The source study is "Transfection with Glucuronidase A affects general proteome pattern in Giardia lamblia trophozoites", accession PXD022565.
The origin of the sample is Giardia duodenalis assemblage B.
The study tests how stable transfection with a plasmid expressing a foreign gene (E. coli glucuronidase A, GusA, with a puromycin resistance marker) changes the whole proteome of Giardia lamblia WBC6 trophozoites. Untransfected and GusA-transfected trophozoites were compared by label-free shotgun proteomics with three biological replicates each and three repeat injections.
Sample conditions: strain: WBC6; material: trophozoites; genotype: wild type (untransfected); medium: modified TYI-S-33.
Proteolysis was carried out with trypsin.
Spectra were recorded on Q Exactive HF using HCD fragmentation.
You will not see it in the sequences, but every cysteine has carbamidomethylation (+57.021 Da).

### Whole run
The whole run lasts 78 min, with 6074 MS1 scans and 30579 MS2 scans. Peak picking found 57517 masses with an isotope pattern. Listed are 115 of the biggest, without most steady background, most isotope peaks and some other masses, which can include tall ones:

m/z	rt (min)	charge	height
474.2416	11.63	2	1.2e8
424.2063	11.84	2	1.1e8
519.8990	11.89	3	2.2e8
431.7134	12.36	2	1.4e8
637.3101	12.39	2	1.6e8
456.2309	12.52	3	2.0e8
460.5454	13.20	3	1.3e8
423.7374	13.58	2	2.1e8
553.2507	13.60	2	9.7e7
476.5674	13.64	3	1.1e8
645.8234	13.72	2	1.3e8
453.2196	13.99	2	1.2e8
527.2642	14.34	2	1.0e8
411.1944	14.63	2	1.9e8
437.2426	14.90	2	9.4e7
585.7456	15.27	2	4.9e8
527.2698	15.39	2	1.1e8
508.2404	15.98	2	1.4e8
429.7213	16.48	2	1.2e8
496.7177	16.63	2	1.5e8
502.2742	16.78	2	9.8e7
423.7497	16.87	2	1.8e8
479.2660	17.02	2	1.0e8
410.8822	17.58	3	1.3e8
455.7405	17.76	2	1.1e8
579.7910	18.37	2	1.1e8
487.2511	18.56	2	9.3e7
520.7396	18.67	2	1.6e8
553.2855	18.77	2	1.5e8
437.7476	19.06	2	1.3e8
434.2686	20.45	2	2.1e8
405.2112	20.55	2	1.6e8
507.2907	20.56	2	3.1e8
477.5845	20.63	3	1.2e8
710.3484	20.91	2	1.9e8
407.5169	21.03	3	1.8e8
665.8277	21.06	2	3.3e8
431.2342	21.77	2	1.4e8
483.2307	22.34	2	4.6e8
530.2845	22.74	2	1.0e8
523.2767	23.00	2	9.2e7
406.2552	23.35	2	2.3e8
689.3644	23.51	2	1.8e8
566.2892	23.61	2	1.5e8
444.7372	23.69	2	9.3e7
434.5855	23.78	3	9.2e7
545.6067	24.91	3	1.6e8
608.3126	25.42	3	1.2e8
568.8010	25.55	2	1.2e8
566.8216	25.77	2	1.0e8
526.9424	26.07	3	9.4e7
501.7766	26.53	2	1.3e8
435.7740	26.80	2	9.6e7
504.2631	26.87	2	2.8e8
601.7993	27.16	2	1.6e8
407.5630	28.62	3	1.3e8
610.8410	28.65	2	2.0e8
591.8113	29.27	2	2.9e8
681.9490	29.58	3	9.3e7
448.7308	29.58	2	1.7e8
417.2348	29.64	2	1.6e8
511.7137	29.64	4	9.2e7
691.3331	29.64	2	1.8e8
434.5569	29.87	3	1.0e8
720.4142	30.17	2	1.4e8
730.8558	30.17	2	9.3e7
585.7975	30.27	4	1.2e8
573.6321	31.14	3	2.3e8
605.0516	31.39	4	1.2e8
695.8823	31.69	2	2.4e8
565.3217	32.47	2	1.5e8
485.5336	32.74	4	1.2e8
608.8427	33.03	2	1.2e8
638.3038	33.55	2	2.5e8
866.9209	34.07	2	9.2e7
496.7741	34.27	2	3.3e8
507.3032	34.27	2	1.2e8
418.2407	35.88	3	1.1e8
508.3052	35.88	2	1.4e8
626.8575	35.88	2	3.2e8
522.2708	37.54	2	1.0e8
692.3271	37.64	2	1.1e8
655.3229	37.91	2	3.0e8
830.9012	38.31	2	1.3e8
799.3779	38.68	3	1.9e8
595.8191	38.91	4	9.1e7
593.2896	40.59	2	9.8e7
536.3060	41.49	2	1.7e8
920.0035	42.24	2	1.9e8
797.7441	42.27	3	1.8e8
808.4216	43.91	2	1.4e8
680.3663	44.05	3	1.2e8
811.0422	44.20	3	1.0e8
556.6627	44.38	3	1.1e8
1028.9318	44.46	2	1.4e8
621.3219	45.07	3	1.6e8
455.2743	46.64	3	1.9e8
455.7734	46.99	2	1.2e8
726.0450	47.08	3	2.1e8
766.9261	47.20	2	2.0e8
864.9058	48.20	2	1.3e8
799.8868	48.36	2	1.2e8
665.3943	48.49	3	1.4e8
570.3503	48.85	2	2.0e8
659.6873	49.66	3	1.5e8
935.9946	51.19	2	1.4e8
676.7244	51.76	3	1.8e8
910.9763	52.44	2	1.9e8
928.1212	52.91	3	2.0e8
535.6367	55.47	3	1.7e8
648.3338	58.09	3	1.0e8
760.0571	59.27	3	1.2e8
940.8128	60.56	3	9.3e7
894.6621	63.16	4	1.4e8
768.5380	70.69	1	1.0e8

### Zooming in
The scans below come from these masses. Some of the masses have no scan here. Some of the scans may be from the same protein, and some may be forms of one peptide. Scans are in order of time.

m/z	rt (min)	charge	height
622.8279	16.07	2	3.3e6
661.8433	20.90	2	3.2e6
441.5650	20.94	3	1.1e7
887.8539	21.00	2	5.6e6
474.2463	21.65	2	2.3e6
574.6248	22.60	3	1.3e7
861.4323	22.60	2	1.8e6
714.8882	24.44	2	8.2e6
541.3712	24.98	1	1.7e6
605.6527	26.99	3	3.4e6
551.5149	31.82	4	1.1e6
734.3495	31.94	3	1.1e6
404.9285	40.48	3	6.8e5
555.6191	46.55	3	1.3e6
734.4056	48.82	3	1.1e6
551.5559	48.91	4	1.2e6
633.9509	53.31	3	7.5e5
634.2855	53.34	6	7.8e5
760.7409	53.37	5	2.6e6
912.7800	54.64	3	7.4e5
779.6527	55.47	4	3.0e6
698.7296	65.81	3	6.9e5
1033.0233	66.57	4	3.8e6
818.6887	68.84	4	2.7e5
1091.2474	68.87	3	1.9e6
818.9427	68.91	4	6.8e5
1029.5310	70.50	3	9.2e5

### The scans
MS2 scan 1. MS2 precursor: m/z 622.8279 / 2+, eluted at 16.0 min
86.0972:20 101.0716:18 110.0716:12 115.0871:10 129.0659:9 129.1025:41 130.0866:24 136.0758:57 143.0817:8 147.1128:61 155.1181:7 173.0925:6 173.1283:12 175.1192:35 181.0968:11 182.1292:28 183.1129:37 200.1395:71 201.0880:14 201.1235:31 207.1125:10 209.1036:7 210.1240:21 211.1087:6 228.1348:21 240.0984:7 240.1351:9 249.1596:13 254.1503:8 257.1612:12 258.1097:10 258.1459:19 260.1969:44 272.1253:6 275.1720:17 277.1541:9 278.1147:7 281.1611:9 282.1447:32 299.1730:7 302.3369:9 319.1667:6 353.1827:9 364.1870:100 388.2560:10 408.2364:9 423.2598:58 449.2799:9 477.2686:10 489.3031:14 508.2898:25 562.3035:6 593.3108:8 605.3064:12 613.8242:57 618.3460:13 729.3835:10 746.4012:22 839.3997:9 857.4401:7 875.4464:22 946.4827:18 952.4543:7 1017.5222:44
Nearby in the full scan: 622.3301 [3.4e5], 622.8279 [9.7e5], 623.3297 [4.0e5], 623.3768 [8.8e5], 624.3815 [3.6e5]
Peak identities: imm L/I = 86.10 | a_1 = 101.07 | int. AA-CO = 115.09 | y_1-H2O = 129.10 | y_1-NH3 = 130.09 | int. AA = 143.08 | y_1 = 147.11 | int. AE-CO = 173.09 | a_2 = 200.14 | int. AE = 201.09 | b_2-H2O = 210.12 | b_2-NH3 = 211.11 | b_2 = 228.13 | int. EQ-H2O = 240.10 | y_2-H2O = 257.16 | int. EQ = 258.11 | y_2-NH3 = 258.15 | int. AAE = 272.13 | y_2 = 275.17 | b_3-H2O = 281.16 | b_3-NH3 = 282.14 | b_3 = 299.17 | b_4-NH3 = 353.18 | y_3 = 388.26 | y_4 = 489.30 | prec-H2O^2+ = 613.82 | y_5 = 618.35 | y_6-NH3 = 729.38 | y_6 = 746.40 | y_7-H2O = 857.44 | y_7 = 875.45 | y_8 = 946.48 | y_9 = 1017.52
Likeliest peptide: QVAAEQETIQK (secure)

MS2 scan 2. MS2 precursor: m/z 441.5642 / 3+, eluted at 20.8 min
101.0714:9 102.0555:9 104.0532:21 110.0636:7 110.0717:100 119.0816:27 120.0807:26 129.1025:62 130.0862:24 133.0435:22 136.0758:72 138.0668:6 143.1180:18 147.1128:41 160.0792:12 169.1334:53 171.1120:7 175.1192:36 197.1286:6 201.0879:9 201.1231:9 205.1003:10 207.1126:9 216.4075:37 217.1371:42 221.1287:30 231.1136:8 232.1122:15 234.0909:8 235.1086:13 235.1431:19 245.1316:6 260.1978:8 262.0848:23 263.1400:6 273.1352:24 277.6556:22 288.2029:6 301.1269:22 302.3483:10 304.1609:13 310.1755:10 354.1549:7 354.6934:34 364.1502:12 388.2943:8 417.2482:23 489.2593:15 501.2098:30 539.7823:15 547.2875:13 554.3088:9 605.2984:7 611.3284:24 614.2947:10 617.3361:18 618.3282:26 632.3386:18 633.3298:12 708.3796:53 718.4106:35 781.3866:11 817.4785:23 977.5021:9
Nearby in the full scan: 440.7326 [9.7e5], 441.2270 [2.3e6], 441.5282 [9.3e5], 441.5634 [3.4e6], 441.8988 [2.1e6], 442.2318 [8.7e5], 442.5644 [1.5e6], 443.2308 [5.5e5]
Peak identities: imm M = 104.05 | y_1-H2O = 129.10 | y_1-NH3 = 130.09 | imm C(cam) = 133.04 | y_1 = 147.11 | a_2 = 217.14 | b_2 = 245.13 | y_2 = 260.20 | y_3 = 388.29 | y_8^2+ = 489.26 | y_9^2+ = 539.78 | y_10^2+ = 605.30 | y_6 = 718.41 | y_7 = 817.48 | y_8 = 977.50
Likeliest peptide: IMTCVTNDKIK (secure)
Another precursor seems to contribute: HYAEIPGHIER [z=3] - y_1 = 175.12 | y_2 = 304.16 | y_3 = 417.25 | b_4 = 501.21 | y_4 = 554.31 | y_5 = 611.33 | b_5 = 614.29 | y_6 = 708.38

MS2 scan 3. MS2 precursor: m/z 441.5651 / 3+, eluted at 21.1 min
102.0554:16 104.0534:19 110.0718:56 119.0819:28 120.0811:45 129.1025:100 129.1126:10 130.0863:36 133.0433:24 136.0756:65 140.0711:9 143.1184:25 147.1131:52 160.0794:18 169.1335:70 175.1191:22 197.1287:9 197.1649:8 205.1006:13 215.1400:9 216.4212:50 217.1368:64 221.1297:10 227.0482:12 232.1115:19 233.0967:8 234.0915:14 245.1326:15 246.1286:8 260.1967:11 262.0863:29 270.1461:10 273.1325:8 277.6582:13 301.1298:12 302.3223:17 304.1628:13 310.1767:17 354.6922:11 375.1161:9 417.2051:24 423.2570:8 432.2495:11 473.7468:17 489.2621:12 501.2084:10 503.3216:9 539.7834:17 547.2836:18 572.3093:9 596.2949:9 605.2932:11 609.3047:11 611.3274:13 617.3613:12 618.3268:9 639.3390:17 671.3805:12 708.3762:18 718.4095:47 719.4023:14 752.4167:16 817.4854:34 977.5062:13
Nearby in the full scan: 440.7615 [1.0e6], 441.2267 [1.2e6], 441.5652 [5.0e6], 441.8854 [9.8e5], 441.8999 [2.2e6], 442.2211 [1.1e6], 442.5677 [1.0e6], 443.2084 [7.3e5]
The same precursor as scan 2 and at about the same time. Recurring here: that scan's y_1, y_2, y_6, y_7, y_8, y_8^2+, y_9^2+ and y_10^2+.
Peak identities: imm M = 104.05 | y_1-H2O = 129.10 | y_1-NH3 = 130.09 | imm C(cam) = 133.04 | y_1 = 147.11 | a_2 = 217.14 | b_2 = 245.13 | y_2 = 260.20 | y_8^2+ = 489.26 | y_4 = 503.32 | y_9^2+ = 539.78 | y_10-H2O^2+ = 596.29 | y_10^2+ = 605.29 | y_5 = 617.36 | y_6 = 718.41 | y_7 = 817.49 | y_8 = 977.51
Likeliest peptide: IMTCVTNDKIK (secure)

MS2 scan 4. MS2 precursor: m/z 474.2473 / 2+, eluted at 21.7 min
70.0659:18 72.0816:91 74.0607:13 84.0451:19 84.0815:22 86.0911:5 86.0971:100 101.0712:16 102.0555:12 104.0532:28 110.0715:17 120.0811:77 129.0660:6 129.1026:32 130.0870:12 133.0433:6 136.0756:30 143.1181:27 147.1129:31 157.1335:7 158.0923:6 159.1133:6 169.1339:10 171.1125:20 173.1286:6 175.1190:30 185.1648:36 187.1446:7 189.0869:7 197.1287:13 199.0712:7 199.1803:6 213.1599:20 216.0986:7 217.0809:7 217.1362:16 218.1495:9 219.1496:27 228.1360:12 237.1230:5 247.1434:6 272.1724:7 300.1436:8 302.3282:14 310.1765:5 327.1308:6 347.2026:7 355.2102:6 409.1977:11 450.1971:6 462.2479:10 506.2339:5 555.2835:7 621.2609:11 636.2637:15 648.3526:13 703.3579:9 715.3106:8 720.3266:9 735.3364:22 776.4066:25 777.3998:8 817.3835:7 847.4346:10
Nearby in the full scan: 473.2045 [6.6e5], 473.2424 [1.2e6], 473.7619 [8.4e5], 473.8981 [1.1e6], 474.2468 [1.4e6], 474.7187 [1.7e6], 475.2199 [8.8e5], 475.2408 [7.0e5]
Peak identities: imm V = 72.08 | imm E-H2O = 84.05 | imm K-NH3 = 84.08 | imm L/I = 86.10 | imm E = 102.06 | imm M = 104.05 | y_1-H2O = 129.10 | y_1-NH3 = 130.09 | y_1 = 147.11 | a_2 = 185.16 | b_2 = 213.16 | y_4 = 450.20 | y_6 = 636.26 | y_7 = 735.34
Likeliest peptide: VLVGEMGDK (secure)
Another precursor seems to contribute: VAGASVVMGR [z=2] - b_2 = 171.11 | y_1 = 175.12 | b_3 = 228.14 | y_4 = 462.25 | y_6 = 648.35 | y_8 = 776.41

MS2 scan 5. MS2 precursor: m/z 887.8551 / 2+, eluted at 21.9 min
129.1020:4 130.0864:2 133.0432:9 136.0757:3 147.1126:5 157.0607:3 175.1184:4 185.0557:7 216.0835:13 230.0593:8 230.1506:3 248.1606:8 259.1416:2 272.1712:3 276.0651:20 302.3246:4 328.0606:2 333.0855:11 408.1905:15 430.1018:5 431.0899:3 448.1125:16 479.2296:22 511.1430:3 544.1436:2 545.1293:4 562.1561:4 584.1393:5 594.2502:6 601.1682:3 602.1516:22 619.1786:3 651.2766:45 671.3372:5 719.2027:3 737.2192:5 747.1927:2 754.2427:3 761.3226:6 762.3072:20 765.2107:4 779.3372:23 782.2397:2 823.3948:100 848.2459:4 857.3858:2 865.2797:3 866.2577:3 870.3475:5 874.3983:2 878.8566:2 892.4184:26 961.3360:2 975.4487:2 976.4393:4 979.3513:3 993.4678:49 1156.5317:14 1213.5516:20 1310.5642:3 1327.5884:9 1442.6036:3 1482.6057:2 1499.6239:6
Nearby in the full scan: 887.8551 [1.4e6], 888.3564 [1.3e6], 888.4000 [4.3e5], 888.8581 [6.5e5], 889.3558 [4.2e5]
Peak identities: y_1-H2O = 129.10 | y_1-NH3 = 130.09 | a_1 = 133.04 | imm Y = 136.08 | y_1 = 147.11 | y_2-H2O = 230.15 | y_2 = 248.16 | b_2 = 276.07 | b_3 = 333.09 | y_3 = 408.19 | b_4-H2O = 430.10 | b_4 = 448.11 | y_4 = 479.23 | b_5-H2O = 544.14 | b_5-NH3 = 545.13 | b_5 = 562.16 | y_5 = 594.25 | b_6-H2O = 601.17 | b_6-NH3 = 602.15 | b_6 = 619.18 | y_6 = 651.28 | a_7 = 754.24 | y_7-H2O = 761.32 | y_7-NH3 = 762.31 | b_7-NH3 = 765.21 | y_7 = 779.34 | b_7 = 782.24 | b_8-H2O = 865.28 | b_8-NH3 = 866.26 | prec-H2O^2+ = 878.86 | y_8 = 892.42 | y_9-H2O = 975.45 | y_9-NH3 = 976.44 | b_9-NH3 = 979.35 | y_9 = 993.47 | y_10 = 1156.53 | y_11 = 1213.55 | y_12-NH3 = 1310.56 | y_12 = 1327.59 | y_14-NH3 = 1482.61
Likeliest peptide: CDGDNGYTLQGDACTK (secure)

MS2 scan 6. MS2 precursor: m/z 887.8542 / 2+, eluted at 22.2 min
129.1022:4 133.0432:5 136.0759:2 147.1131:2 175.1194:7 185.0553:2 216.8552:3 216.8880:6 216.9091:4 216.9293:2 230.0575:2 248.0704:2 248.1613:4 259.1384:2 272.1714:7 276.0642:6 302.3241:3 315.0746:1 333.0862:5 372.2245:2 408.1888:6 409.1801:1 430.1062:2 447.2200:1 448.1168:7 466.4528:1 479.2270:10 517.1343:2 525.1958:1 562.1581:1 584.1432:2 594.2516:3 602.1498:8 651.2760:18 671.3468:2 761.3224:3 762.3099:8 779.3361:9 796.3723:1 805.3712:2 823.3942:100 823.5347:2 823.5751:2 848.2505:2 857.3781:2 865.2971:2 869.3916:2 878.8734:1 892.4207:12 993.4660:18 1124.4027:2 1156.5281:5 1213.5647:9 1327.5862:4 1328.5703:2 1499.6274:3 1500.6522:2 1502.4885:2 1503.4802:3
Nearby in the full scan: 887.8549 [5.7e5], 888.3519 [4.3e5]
The same precursor as scan 5 and at about the same time. Shared peaks include scan 5's y_5, y_6, y_7, y_8, y_9, y_10, y_11 and y_12.
Peak identities: y_1-H2O = 129.10 | a_1 = 133.04 | imm Y = 136.08 | y_1 = 147.11 | a_2 = 248.07 | y_2 = 248.16 | b_2 = 276.06 | b_3-H2O = 315.07 | b_3 = 333.09 | y_3 = 408.19 | b_4-H2O = 430.11 | b_4 = 448.12 | y_4 = 479.23 | b_5 = 562.16 | y_5 = 594.25 | b_6-NH3 = 602.15 | y_6 = 651.28 | y_7-H2O = 761.32 | y_7-NH3 = 762.31 | y_7 = 779.34 | y_8 = 892.42 | y_9 = 993.47 | y_10 = 1156.53 | y_11 = 1213.56 | y_12 = 1327.59 | y_14 = 1499.63
Likeliest peptide: CDGDNGYTLQGDACTK (secure)

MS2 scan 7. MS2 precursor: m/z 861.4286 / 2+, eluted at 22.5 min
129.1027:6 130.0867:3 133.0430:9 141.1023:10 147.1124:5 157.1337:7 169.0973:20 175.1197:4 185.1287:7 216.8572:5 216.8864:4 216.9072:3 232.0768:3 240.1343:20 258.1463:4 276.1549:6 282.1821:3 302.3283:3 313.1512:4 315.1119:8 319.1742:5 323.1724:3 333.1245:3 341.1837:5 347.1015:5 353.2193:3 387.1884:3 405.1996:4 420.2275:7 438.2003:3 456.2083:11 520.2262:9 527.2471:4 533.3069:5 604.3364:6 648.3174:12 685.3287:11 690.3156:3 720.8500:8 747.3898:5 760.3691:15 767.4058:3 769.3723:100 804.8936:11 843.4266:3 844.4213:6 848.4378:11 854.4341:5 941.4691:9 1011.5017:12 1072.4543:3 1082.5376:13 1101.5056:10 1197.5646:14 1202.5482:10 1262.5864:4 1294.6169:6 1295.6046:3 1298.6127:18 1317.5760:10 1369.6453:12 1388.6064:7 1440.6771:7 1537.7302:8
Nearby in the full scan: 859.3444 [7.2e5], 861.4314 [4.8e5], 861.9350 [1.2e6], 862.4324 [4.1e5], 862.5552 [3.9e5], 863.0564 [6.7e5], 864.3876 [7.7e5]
Peak identities: y_1-H2O = 129.10 | y_1-NH3 = 130.09 | int. AP-CO = 141.10 | y_1 = 147.11 | a_2 = 157.13 | int. AP = 169.10 | b_2 = 185.13 | int. APA = 240.13 | y_2-H2O = 258.15 | y_2 = 276.15 | b_3 = 282.18 | int. PAAT = 341.18 | b_4 = 353.22 | y_3-H2O = 387.19 | y_3 = 405.20 | int. PAATD = 456.21 | y_4 = 520.23 | int. PAATDA = 527.25 | y_5 = 648.32 | y_12^2+ = 685.33 | y_13^2+ = 720.85 | y_6 = 747.39 | y_14-H2O^2+ = 760.37 | y_14^2+ = 769.37 | y_15^2+ = 804.89 | y_7 = 848.44 | y_8 = 1011.50 | y_9 = 1082.54 | y_10 = 1197.56 | y_11 = 1298.61 | y_12 = 1369.65 | y_13 = 1440.68 | y_14 = 1537.73
Likeliest peptide: IAPAATDAYTVKDEEK (probable)

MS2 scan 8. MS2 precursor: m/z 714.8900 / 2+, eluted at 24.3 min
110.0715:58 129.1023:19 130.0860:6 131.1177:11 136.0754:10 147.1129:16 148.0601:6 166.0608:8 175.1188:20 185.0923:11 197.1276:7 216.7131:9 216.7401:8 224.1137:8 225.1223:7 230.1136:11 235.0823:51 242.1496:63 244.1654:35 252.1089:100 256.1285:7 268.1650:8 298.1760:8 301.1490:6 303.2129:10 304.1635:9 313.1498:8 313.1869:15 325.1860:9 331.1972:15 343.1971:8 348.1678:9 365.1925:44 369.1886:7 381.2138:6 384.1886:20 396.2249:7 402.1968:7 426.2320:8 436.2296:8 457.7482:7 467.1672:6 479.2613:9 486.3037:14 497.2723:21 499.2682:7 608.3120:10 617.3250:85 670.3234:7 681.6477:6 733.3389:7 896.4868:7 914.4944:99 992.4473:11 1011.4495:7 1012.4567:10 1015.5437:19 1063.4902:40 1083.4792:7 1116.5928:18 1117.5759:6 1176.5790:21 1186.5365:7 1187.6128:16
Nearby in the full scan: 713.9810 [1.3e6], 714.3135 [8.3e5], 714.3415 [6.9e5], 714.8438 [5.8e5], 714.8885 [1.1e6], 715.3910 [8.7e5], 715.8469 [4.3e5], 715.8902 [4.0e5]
Peak identities: y_1-H2O = 129.10 | y_1-NH3 = 130.09 | y_1 = 147.11 | b_3 = 242.15 | int. PTV = 298.18 | int. PTN = 313.15 | b_4 = 313.19 | int. PTNA = 384.19 | b_5-H2O = 396.22 | y_4-NH3 = 402.20 | y_9^2+ = 457.75 | b_6-H2O = 497.27 | y_10-H2O^2+ = 499.27 | y_6 = 617.33 | y_9-H2O = 896.49 | y_9 = 914.49 | y_10 = 1015.54 | y_11 = 1116.59
Likeliest peptide: GAIATTPTVPTNASK (probable)
Another precursor seems to contribute: NHIACVCELSPK [z=2] - y_2 = 244.17 | b_2 = 252.11 | y_3 = 331.20 | b_3 = 365.19 | b_4 = 436.23 | y_8 = 992.45 | y_9 = 1063.49 | y_10 = 1176.58

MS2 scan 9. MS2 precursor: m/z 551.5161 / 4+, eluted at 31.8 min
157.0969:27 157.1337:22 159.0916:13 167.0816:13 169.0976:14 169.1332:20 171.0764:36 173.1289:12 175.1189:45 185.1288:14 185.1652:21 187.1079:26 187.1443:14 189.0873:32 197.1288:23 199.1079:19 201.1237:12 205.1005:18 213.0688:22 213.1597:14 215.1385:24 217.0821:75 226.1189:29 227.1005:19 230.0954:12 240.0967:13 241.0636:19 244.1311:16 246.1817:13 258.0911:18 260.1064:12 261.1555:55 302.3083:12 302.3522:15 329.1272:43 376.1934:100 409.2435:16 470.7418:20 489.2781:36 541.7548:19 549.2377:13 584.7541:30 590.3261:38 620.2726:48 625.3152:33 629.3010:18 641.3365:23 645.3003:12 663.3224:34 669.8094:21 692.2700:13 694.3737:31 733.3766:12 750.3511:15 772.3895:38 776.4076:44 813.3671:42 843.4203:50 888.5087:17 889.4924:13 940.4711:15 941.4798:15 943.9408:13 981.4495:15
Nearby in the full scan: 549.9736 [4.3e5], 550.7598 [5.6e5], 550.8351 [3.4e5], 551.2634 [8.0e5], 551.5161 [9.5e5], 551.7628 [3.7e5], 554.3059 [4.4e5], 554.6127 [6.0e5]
Peak identities: y_1 = 175.12 | a_2 = 215.14 | y_4 = 376.19 | y_5 = 489.28 | b_9^2+ = 549.24 | b_10^2+ = 584.75 | y_6 = 590.33 | b_11^2+ = 620.27 | b_12^2+ = 669.81 | y_7 = 750.35
Likeliest peptide: LEDSHHYSQAAVLCTLGSGR selected as M+2 (probable)

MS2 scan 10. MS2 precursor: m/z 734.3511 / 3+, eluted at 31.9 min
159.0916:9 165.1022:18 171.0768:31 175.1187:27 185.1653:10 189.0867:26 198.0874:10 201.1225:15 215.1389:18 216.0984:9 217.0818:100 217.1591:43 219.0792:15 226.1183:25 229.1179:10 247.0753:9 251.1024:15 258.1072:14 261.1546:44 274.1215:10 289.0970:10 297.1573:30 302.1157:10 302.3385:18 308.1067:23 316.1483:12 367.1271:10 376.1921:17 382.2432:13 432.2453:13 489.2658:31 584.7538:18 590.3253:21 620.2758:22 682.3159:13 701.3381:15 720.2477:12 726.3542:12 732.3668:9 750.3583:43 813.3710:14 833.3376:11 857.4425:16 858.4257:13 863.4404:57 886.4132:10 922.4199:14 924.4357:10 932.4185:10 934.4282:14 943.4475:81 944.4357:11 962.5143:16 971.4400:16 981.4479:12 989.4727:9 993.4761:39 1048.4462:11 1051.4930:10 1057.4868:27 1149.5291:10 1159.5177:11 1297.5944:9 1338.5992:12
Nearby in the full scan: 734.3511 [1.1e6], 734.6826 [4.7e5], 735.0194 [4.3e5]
Peak identities: y_1 = 175.12 | a_2 = 215.14 | y_4 = 376.19 | b_10^2+ = 584.75 | y_6 = 590.33 | b_11^2+ = 620.28 | b_13^2+ = 726.35 | y_7 = 750.36 | y_8 = 863.44 | y_9 = 962.51 | y_18-NH3^2+ = 971.44 | b_12 = 1338.60
Likeliest peptide: LEDSHHYSQAAVLCTLGSGR (probable)

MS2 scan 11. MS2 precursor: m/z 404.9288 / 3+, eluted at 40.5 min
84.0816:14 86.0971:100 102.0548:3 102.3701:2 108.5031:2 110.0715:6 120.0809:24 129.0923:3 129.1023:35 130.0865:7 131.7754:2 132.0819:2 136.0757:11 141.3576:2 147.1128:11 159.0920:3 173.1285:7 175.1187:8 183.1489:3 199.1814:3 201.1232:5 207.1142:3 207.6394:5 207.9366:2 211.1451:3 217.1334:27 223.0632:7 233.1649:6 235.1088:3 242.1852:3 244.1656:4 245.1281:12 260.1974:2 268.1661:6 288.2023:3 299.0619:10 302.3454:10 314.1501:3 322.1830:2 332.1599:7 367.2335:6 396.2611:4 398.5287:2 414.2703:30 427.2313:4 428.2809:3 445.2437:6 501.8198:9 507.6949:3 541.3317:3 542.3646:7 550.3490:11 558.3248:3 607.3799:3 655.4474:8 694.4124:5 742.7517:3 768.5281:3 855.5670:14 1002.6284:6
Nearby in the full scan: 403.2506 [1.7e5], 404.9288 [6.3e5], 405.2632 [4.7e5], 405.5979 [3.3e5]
Peak identities: imm K-NH3 = 84.08 | imm L/I = 86.10 | imm F = 120.08 | y_1-H2O = 129.10 | y_1-NH3 = 130.09 | y_1 = 147.11 | int. SL-CO = 173.13 | a_2 = 183.15 | int. SL = 201.12 | int. FS-CO = 207.11 | y_4^2+ = 207.64 | b_2 = 211.15 | int. PF-CO = 217.13 | int. FS = 235.11 | y_2-H2O = 242.19 | int. PF = 245.13 | y_2 = 260.20 | int. PGL = 268.17 | int. PFS-H2O = 314.15 | int. PFS = 332.16 | y_10^3+ = 367.23 | y_4-H2O = 396.26 | y_4 = 414.27 | b_4-H2O = 427.23 | y_8^2+ = 428.28 | b_4 = 445.24 | y_9^2+ = 501.82 | y_10-H2O^2+ = 541.33 | y_5 = 542.36 | y_10^2+ = 550.35 | b_5 = 558.32 | y_6 = 655.45 | y_7 = 768.53 | y_8 = 855.57 | y_9 = 1002.63
Likeliest peptide: IPFSLLKPGLK (secure)
Protein: Biglycan (QR46_3345, A0A132NRP6)

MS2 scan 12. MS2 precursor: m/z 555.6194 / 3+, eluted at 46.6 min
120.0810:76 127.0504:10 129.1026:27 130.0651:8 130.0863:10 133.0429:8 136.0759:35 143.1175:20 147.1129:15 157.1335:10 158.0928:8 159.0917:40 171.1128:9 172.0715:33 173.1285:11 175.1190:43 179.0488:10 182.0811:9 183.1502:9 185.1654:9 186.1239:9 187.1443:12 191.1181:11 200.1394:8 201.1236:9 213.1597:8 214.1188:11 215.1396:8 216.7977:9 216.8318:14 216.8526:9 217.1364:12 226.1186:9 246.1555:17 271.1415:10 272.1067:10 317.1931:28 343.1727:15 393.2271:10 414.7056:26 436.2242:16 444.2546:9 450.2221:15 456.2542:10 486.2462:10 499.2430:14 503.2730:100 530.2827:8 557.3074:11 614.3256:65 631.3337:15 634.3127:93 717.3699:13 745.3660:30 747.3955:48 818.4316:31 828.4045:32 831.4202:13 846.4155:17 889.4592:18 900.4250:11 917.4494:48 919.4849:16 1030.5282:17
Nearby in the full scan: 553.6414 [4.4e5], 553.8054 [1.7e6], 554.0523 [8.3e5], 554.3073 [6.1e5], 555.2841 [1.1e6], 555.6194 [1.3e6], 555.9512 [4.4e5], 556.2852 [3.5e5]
Peak identities: y_1-NH3 = 158.09 | imm W = 159.09 | y_1 = 175.12 | int. IT-CO = 187.14 | int. IT = 215.14 | y_2 = 246.16 | y_3 = 317.19 | b_3 = 343.17 | b_8-H2O^2+ = 414.71 | b_9-H2O^2+ = 450.22 | b_4 = 456.25 | y_4-NH3 = 486.25 | y_4 = 503.27 | b_5 = 557.31 | b_6 = 614.33 | y_5 = 634.31 | a_7 = 717.37 | b_7 = 745.37 | y_6 = 747.40 | y_7 = 818.43 | b_8-H2O = 828.40 | b_8 = 846.42 | a_9 = 889.46 | b_9-NH3 = 900.43 | b_9 = 917.45 | y_8 = 919.48 | b_10 = 1030.53
Likeliest peptide: RADITGMTALMWAAR selected as M+1 (secure)

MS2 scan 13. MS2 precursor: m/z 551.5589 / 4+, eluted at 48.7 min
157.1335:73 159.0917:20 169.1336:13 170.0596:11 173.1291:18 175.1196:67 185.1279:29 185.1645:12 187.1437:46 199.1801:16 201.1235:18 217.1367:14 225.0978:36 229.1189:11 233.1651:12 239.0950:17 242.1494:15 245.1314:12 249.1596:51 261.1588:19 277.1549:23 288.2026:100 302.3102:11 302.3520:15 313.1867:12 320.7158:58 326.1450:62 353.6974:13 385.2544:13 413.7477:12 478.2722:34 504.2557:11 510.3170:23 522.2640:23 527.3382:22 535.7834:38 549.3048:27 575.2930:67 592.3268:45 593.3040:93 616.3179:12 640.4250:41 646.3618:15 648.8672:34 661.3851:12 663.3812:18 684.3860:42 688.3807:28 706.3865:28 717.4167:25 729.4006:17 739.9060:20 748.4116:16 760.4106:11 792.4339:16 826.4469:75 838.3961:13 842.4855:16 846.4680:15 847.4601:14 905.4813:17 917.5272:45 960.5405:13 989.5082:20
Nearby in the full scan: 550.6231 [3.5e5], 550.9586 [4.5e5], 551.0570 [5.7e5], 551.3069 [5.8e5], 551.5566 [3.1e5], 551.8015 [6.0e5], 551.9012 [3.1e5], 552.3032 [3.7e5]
Peak identities: int. AI-CO = 157.13 | y_1 = 175.12 | int. AI = 185.13 | int. LD-CO = 201.12 | b_2 = 225.10 | int. LD = 229.12 | int. IQ = 242.15 | int. AIQ = 313.19 | y_5^2+ = 320.72 | b_3 = 326.15 | b_7^2+ = 353.70 | y_7^2+ = 413.75 | y_8^2+ = 478.27 | b_5-H2O = 504.26 | y_4-NH3 = 510.32 | b_5 = 522.26 | y_4 = 527.34 | y_9^2+ = 535.78 | b_6-H2O = 575.29 | y_10^2+ = 592.33 | b_6 = 593.30 | y_5 = 640.43 | y_11^2+ = 648.87 | y_12^2+ = 684.39 | b_7-H2O = 688.38 | b_7 = 706.39 | y_13-NH3^2+ = 739.91 | y_13^2+ = 748.41 | b_9 = 905.48
Likeliest peptide: SHTPVAIQALLDEADIPVRR selected as M+2 (secure)

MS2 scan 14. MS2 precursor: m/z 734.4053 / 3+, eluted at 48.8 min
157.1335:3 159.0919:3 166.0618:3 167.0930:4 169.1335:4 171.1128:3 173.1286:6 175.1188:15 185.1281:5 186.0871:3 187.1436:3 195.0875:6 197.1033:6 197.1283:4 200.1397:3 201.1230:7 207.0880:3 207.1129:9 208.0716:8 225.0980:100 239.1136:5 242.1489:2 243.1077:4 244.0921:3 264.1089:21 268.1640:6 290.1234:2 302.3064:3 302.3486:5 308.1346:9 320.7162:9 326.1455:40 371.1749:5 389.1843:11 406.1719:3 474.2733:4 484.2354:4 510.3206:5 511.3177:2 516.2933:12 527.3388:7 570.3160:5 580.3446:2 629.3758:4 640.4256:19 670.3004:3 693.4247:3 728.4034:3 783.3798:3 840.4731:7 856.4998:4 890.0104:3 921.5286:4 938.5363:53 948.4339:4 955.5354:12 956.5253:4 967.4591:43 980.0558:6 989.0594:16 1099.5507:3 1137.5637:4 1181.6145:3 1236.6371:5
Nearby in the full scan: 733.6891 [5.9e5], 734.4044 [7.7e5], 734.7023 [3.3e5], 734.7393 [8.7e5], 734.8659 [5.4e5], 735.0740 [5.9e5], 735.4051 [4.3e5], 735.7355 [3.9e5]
Peak identities: int. AI-CO = 157.13 | int. PV-CO = 169.13 | int. VA = 171.11 | y_1 = 175.12 | int. AI = 185.13 | a_2 = 197.10 | int. PV = 197.13 | b_2-H2O = 207.09 | b_2 = 225.10 | int. HT = 239.11 | int. IQ = 242.15 | int. PVA = 268.16 | b_3-H2O = 308.13 | y_5^2+ = 320.72 | b_3 = 326.15 | y_4 = 527.34 | int. PVAIQA = 580.34 | y_5 = 640.43 | prec-H2O^3+ = 728.40 | y_15^2+ = 840.47 | y_16^2+ = 890.01 | y_17^2+ = 938.54 | y_8 = 955.54 | y_18-H2O^2+ = 980.06 | y_18^2+ = 989.06
Likeliest peptide: SHTPVAIQALLDEADIPVRR (probable)

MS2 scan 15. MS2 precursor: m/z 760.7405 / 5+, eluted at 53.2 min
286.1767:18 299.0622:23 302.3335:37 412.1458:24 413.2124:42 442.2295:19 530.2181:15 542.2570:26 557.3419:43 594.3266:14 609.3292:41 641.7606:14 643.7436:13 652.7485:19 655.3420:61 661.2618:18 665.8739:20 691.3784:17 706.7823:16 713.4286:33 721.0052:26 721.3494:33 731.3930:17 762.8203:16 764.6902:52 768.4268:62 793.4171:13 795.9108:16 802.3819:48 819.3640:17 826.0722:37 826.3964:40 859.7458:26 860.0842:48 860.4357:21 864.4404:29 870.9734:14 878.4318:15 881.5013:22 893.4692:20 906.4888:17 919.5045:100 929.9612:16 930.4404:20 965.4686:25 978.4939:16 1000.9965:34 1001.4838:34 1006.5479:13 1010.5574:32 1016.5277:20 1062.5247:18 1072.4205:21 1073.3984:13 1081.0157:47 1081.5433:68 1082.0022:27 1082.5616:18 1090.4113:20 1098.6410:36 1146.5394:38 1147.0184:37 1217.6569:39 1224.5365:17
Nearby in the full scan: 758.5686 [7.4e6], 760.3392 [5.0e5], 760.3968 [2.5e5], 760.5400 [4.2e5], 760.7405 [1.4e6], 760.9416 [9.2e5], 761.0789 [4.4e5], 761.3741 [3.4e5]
Peak identities: int. TAL = 286.18 | b_4-H2O = 412.15 | y_3 = 413.21 | y_4 = 542.26 | b_12-H2O^2+ = 652.75 | y_5 = 655.34 | y_19^3+ = 721.01 | y_20^3+ = 764.69 | y_6 = 768.43 | y_14^2+ = 795.91 | y_21^3+ = 802.38 | y_22^3+ = 826.07 | y_23^3+ = 859.75 | y_23^3+ isotope = 860.08 | y_15^2+ = 864.44 | y_7 = 881.50 | y_16^2+ = 929.96 | y_17^2+ = 965.47 | y_18^2+ = 1001.00 | y_8 = 1010.56 | y_19^2+ = 1081.02 | b_10 = 1090.41 | y_20^2+ = 1146.54
Likeliest peptide: EENGMKDNDGMTALMCAAMHGHTDVAELLLEHEK selected as M+2 (probable)

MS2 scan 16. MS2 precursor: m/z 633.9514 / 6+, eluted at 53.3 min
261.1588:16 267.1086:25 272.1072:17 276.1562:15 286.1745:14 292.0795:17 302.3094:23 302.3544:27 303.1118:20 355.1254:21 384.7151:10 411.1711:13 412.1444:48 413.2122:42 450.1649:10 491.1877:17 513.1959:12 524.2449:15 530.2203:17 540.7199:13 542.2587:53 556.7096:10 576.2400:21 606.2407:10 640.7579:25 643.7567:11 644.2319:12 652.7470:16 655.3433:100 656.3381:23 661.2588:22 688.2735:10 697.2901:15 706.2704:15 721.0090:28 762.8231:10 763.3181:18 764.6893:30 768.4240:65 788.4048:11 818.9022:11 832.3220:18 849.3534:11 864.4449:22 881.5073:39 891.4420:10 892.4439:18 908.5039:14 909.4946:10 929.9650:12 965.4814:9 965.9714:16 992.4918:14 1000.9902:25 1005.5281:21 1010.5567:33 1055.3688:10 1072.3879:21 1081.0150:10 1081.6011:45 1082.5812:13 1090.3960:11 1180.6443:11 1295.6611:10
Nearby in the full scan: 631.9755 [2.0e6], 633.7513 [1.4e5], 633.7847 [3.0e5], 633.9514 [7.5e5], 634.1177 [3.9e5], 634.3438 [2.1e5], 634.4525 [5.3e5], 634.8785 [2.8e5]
Peak identities: int. EH = 267.11 | y_2 = 276.16 | int. TAL = 286.17 | int. MC = 292.08 | int. NGM = 303.11 | b_3-H2O = 355.13 | y_6^2+ = 384.72 | b_4-H2O = 412.14 | y_3 = 413.21 | y_4-H2O = 524.24 | y_4 = 542.26 | b_12-H2O^2+ = 652.75 | y_5 = 655.34 | b_13-H2O^2+ = 688.27 | y_19^3+ = 721.01 | y_20^3+ = 764.69 | y_6 = 768.42 | y_15^2+ = 864.44 | y_7 = 881.51 | y_16^2+ = 929.97 | y_17^2+ = 965.48 | y_18-NH3^2+ = 992.49 | y_18^2+ = 1000.99 | y_8 = 1010.56 | b_10-H2O = 1072.39 | y_19^2+ = 1081.02 | y_9 = 1081.60 | b_10 = 1090.40 | y_10 = 1180.64 | y_11 = 1295.66
Likeliest peptide: EENGMKDNDGMTALMCAAMHGHTDVAELLLEHEK selected as M+1 (secure)

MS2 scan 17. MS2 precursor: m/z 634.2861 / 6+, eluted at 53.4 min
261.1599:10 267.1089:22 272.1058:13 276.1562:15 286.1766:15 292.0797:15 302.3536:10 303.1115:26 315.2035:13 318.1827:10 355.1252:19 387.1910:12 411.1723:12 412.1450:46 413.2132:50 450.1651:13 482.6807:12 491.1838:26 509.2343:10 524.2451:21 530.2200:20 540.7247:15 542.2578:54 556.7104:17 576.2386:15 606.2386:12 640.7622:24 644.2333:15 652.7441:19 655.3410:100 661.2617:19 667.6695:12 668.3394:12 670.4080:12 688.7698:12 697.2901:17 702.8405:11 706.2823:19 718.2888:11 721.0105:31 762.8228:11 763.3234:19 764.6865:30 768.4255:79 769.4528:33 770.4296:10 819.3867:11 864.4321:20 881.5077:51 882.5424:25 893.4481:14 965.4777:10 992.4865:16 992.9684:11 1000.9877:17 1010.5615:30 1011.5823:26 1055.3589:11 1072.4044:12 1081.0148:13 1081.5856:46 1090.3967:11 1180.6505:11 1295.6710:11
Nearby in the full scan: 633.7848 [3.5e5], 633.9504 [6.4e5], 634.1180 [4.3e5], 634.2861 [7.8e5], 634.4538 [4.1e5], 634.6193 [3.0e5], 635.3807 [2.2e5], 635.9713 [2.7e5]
Peak identities: int. EH = 267.11 | y_2 = 276.16 | int. TAL = 286.18 | int. MC = 292.08 | int. NGM = 303.11 | b_3-H2O = 355.13 | b_4-H2O = 412.15 | y_3 = 413.21 | int. LEHE = 509.23 | y_4-H2O = 524.25 | y_4 = 542.26 | b_12-H2O^2+ = 652.74 | y_5 = 655.34 | y_18^3+ = 667.67 | b_13-NH3^2+ = 688.77 | y_19^3+ = 721.01 | y_20^3+ = 764.69 | y_6 = 768.43 | y_15^2+ = 864.43 | y_7 = 881.51 | y_17^2+ = 965.48 | y_18-NH3^2+ = 992.49 | y_18^2+ = 1000.99 | y_8 = 1010.56 | b_10-H2O = 1072.40 | y_19^2+ = 1081.01 | y_9 = 1081.59 | b_10 = 1090.40 | y_10 = 1180.65 | y_11 = 1295.67
Likeliest peptide: EENGMKDNDGMTALMCAAMHGHTDVAELLLEHEK selected as M+3 (probable)

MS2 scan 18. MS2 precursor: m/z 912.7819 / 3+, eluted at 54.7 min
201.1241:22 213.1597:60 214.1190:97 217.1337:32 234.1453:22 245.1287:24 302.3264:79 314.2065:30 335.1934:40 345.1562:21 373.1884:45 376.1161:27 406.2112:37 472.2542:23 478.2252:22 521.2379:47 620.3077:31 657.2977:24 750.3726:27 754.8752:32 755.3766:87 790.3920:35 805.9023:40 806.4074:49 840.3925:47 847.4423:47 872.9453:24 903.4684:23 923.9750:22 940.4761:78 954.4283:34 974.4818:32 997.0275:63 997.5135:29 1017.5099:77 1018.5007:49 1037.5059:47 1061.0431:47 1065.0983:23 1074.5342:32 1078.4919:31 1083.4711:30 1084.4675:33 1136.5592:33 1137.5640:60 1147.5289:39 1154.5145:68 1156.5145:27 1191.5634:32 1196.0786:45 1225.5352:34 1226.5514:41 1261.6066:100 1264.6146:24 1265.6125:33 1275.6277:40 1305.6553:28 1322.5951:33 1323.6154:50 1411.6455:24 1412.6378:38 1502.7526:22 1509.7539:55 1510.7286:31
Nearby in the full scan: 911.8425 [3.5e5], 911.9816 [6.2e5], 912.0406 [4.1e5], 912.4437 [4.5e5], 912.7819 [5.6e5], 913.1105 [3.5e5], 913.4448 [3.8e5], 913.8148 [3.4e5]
Peak identities: b_2 = 214.12 | b_3 = 345.16 | int. MDE = 376.12 | y_4 = 478.23 | y_7 = 790.39 | y_15^2+ = 872.95 | y_18^2+ = 1017.51 | y_9 = 1018.50 | y_10 = 1147.53 | y_21^2+ = 1196.08 | y_22^2+ = 1261.61 | y_11 = 1275.63 | y_13 = 1502.75
Likeliest peptide: NVMDELSTTLENLKENNAQLTSDR selected as M+1 (probable)

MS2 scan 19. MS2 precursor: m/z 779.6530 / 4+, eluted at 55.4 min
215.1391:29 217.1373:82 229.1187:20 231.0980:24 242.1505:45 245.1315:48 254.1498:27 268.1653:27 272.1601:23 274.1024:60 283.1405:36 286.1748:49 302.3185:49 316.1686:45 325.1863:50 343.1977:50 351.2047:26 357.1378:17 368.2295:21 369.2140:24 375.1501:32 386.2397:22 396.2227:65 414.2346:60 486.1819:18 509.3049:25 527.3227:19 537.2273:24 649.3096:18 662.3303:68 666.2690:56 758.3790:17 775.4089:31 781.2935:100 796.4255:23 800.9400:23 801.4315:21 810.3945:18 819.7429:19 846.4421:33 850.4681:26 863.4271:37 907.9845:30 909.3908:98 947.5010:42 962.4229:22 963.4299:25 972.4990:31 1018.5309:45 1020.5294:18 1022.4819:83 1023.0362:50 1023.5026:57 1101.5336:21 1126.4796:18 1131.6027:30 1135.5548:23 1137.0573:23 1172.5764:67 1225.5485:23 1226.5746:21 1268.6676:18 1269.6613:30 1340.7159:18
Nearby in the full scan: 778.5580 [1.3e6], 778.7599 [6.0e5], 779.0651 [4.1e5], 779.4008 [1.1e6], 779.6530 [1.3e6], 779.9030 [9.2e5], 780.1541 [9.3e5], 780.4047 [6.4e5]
Peak identities: b_3 = 242.15 | int. GLT-H2O = 254.15 | int. LTA-H2O = 268.17 | int. GLT = 272.16 | int. LTA = 286.17 | int. ALM = 316.17 | b_4-H2O = 325.19 | b_4 = 343.20 | a_5 = 386.24 | b_5-H2O = 396.22 | b_5 = 414.23 | b_6-H2O = 509.30 | b_6 = 527.32 | y_4 = 537.23 | y_5 = 666.27 | y_20^3+ = 758.38 | y_6 = 781.29 | y_22^3+ = 819.74 | y_23^3+ = 863.43 | y_7 = 909.39 | y_8 = 1022.48 | y_19^2+ = 1101.53 | y_9 = 1135.55 | y_20^2+ = 1137.06 | y_21^2+ = 1172.58
Likeliest peptide: AGLTALMIAAANNRPDIANTLLKDEACMR selected as M+1 (secure)

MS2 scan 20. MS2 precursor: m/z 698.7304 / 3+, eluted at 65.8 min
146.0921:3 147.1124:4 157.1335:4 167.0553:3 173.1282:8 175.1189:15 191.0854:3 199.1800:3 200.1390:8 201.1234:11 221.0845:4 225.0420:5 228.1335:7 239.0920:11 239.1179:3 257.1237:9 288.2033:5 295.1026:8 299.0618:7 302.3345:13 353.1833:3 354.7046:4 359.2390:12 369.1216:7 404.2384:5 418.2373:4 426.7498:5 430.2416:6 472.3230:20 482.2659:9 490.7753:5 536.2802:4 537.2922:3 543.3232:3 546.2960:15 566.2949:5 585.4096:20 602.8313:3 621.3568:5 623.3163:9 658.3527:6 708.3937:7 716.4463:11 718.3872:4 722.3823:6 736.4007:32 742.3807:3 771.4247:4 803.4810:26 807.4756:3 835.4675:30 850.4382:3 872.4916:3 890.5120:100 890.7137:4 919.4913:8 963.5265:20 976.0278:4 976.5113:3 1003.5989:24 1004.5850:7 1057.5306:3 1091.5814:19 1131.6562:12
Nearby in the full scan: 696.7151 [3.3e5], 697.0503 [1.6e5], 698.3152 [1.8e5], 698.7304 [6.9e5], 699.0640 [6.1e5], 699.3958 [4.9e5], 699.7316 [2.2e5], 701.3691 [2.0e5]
Peak identities: a_2 = 173.13 | y_1 = 175.12 | int. VQ-CO = 200.14 | b_2 = 201.12 | int. VQ = 228.13 | int. QQ = 257.12 | y_2 = 288.20 | y_3 = 359.24 | b_8^2+ = 418.24 | y_4 = 472.32 | b_9^2+ = 482.27 | b_10-H2O^2+ = 537.29 | b_10^2+ = 546.30 | b_5 = 566.29 | y_5 = 585.41 | b_11^2+ = 602.83 | y_11-H2O^2+ = 621.36 | b_6 = 623.32 | y_6 = 716.45 | b_7-H2O = 718.39 | b_7 = 736.40 | y_7 = 803.48 | a_8 = 807.48 | b_8 = 835.47 | y_8 = 890.51 | b_9 = 963.53 | y_9 = 1003.60 | b_10 = 1091.58 | y_10 = 1131.66
Likeliest peptide: LSVHEGLVQQISSMLIALR (secure)

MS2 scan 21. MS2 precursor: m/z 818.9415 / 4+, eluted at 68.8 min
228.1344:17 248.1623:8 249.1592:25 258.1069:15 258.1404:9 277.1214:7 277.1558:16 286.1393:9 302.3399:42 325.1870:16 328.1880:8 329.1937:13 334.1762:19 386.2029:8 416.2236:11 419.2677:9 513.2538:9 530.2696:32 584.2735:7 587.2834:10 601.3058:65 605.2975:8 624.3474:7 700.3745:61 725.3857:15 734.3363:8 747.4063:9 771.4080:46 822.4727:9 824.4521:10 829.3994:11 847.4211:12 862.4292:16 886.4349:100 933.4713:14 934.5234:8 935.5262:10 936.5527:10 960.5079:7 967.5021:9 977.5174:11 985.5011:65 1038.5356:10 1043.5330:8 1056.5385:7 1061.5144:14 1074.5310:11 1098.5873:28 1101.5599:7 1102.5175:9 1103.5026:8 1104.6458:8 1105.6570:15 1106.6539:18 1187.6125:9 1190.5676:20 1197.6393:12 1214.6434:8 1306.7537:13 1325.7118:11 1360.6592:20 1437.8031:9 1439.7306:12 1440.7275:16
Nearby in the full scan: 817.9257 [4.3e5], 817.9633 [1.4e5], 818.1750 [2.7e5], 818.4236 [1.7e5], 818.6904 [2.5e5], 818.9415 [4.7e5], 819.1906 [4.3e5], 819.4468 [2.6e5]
Peak identities: int. IN = 228.13 | int. LY-CO = 249.16 | int. GEA = 258.11 | b_3 = 258.14 | int. LY = 277.16 | int. VGE = 286.14 | int. PVQ = 325.19 | int. LVD = 328.19 | y_3 = 329.19 | y_8^2+ = 386.20 | y_4 = 416.22 | y_5 = 530.27 | y_6-NH3 = 584.27 | b_6-H2O = 587.28 | y_6 = 601.31 | b_6 = 605.30 | y_7 = 700.37 | b_7 = 734.34 | y_8 = 771.41 | b_8-H2O = 829.40 | b_8 = 847.42 | y_9 = 886.43 | b_9 = 960.51 | y_10-H2O = 967.50 | y_10 = 985.50 | b_10-H2O = 1056.54 | b_10 = 1074.53 | y_11 = 1098.59 | b_11 = 1187.61 | y_12 = 1197.64 | y_13 = 1325.71
Likeliest peptide: TVGEAFELINLYTGKNPVQVLVDAVANSGPR selected as M+1 (favoured); or TVGEAFELINLYTGKN[Deamidated]PVQVLVDAVANSGPR (outside chance)
A deamidated peptide is hard to tell from a heavier isotope of the unmodified one.

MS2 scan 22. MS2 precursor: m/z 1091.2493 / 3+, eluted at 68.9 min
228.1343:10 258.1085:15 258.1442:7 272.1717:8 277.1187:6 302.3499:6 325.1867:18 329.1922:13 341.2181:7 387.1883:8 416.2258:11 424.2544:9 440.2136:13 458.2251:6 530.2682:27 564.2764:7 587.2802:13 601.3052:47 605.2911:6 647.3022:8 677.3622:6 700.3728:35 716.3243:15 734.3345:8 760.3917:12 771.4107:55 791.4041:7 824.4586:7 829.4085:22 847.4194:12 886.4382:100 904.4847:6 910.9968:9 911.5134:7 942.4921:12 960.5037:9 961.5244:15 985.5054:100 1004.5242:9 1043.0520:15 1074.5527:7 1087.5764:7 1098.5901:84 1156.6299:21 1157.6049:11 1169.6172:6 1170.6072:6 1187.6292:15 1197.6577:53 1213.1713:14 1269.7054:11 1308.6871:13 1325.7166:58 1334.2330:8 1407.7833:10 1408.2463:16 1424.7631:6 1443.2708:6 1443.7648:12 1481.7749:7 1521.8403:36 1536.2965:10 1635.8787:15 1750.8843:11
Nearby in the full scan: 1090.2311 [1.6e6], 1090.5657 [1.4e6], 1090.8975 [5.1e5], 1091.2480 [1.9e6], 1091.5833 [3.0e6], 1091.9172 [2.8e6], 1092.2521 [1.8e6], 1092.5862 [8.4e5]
Peak identities: int. IN = 228.13 | int. GEA = 258.11 | b_3 = 258.14 | y_2 = 272.17 | int. FE = 277.12 | int. PVQ = 325.19 | y_3 = 329.19 | int. LIN = 341.22 | b_4 = 387.19 | y_4 = 416.23 | int. PVQV = 424.25 | b_5-H2O = 440.21 | b_5 = 458.23 | y_5 = 530.27 | b_6-H2O = 587.28 | y_6 = 601.31 | b_6 = 605.29 | y_7 = 700.37 | b_7-H2O = 716.32 | b_7 = 734.33 | y_8 = 771.41 | b_8-H2O = 829.41 | b_8 = 847.42 | y_9 = 886.44 | y_18^2+ = 911.00 | b_9-H2O = 942.49 | b_9 = 960.50 | y_19^2+ = 961.52 | y_10 = 985.51 | y_20^2+ = 1043.05 | b_10 = 1074.55 | b_20^2+ = 1087.58 | y_11 = 1098.59 | y_22^2+ = 1156.63 | b_11-H2O = 1169.62 | b_11-NH3 = 1170.61 | b_11 = 1187.63 | y_12 = 1197.66 | y_23^2+ = 1213.17 | y_24^2+ = 1269.71 | y_13-NH3 = 1308.69 | y_13 = 1325.72 | y_25^2+ = 1334.23 | y_27^2+ = 1443.27 | y_27^2+ isotope = 1443.76 | y_15 = 1521.84 | y_29^2+ = 1536.30 | y_16 = 1635.88 | b_16 = 1750.88
Likeliest peptide: TVGEAFELINLYTGKNPVQVLVDAVANSGPR (secure)

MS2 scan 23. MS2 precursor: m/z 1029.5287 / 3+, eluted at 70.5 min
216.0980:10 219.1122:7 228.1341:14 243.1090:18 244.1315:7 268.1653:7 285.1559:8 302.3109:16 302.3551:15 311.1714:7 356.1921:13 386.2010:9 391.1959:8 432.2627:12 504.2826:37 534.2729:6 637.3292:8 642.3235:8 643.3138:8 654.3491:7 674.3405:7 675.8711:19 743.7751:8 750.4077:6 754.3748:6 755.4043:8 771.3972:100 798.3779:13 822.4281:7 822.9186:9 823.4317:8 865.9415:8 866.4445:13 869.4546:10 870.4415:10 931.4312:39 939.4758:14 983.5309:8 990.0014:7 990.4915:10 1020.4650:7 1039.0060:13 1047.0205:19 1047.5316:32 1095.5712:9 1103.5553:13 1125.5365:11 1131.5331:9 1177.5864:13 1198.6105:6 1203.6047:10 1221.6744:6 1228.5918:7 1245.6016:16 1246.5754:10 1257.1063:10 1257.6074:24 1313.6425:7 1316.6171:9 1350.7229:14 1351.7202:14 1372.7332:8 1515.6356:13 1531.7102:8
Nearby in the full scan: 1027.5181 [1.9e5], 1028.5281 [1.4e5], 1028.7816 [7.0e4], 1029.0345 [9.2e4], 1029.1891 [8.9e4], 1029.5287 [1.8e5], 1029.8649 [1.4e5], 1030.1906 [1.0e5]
Peak identities: b_3 = 243.11 | b_4 = 356.19 | y_7^2+ = 386.20 | b_7-NH3 = 637.33 | b_7 = 654.35 | y_6 = 674.34 | b_8-NH3 = 750.41 | y_7-NH3 = 754.37 | y_7 = 771.40 | y_8 = 931.43 | y_10 = 1131.53 | b_12 = 1221.67 | y_11 = 1245.60 | y_12 = 1316.62 | y_14 = 1531.71
Likeliest peptide: GNALLNALQQVVSVFSQANTVCPPTSNQK selected as M+1 (probable)

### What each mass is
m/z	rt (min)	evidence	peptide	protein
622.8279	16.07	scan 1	QVAAEQETIQK	-
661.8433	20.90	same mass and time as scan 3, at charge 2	IMTCVTNDKIK	-
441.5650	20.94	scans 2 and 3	IMTCVTNDKIK	-
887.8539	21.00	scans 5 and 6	CDGDNGYTLQGDACTK	-
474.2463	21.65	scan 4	VLVGEMGDK	-
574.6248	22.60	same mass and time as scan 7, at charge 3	IAPAATDAYTVKDEEK	-
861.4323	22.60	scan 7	IAPAATDAYTVKDEEK	-
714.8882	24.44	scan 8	GAIATTPTVPTNASK	-
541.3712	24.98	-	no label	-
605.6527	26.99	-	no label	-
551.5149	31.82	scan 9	LEDSHHYSQAAVLCTLGSGR selected as M+2	-
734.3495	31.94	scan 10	LEDSHHYSQAAVLCTLGSGR	-
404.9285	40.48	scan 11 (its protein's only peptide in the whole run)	IPFSLLKPGLK	Biglycan (A0A132NRP6) (rests on one peptide)
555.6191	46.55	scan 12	RADITGMTALMWAAR selected as M+1	-
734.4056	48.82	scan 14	SHTPVAIQALLDEADIPVRR	-
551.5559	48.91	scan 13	SHTPVAIQALLDEADIPVRR selected as M+2	-
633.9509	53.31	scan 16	EENGMKDNDGMTALMCAAMHGHTDVAELLLEHEK selected as M+1	-
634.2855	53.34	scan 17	EENGMKDNDGMTALMCAAMHGHTDVAELLLEHEK selected as M+3	-
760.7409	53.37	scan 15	EENGMKDNDGMTALMCAAMHGHTDVAELLLEHEK selected as M+2	-
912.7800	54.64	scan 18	NVMDELSTTLENLKENNAQLTSDR selected as M+1	-
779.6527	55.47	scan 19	AGLTALMIAAANNRPDIANTLLKDEACMR selected as M+1	-
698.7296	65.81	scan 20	LSVHEGLVQQISSMLIALR	-
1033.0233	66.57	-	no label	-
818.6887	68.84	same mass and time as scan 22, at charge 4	TVGEAFELINLYTGKNPVQVLVDAVANSGPR	-
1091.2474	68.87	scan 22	TVGEAFELINLYTGKNPVQVLVDAVANSGPR	-
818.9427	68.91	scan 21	TVGEAFELINLYTGKNPVQVLVDAVANSGPR selected as M+1 (uncertain)	-
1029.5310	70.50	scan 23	GNALLNALQQVVSVFSQANTVCPPTSNQK selected as M+1	-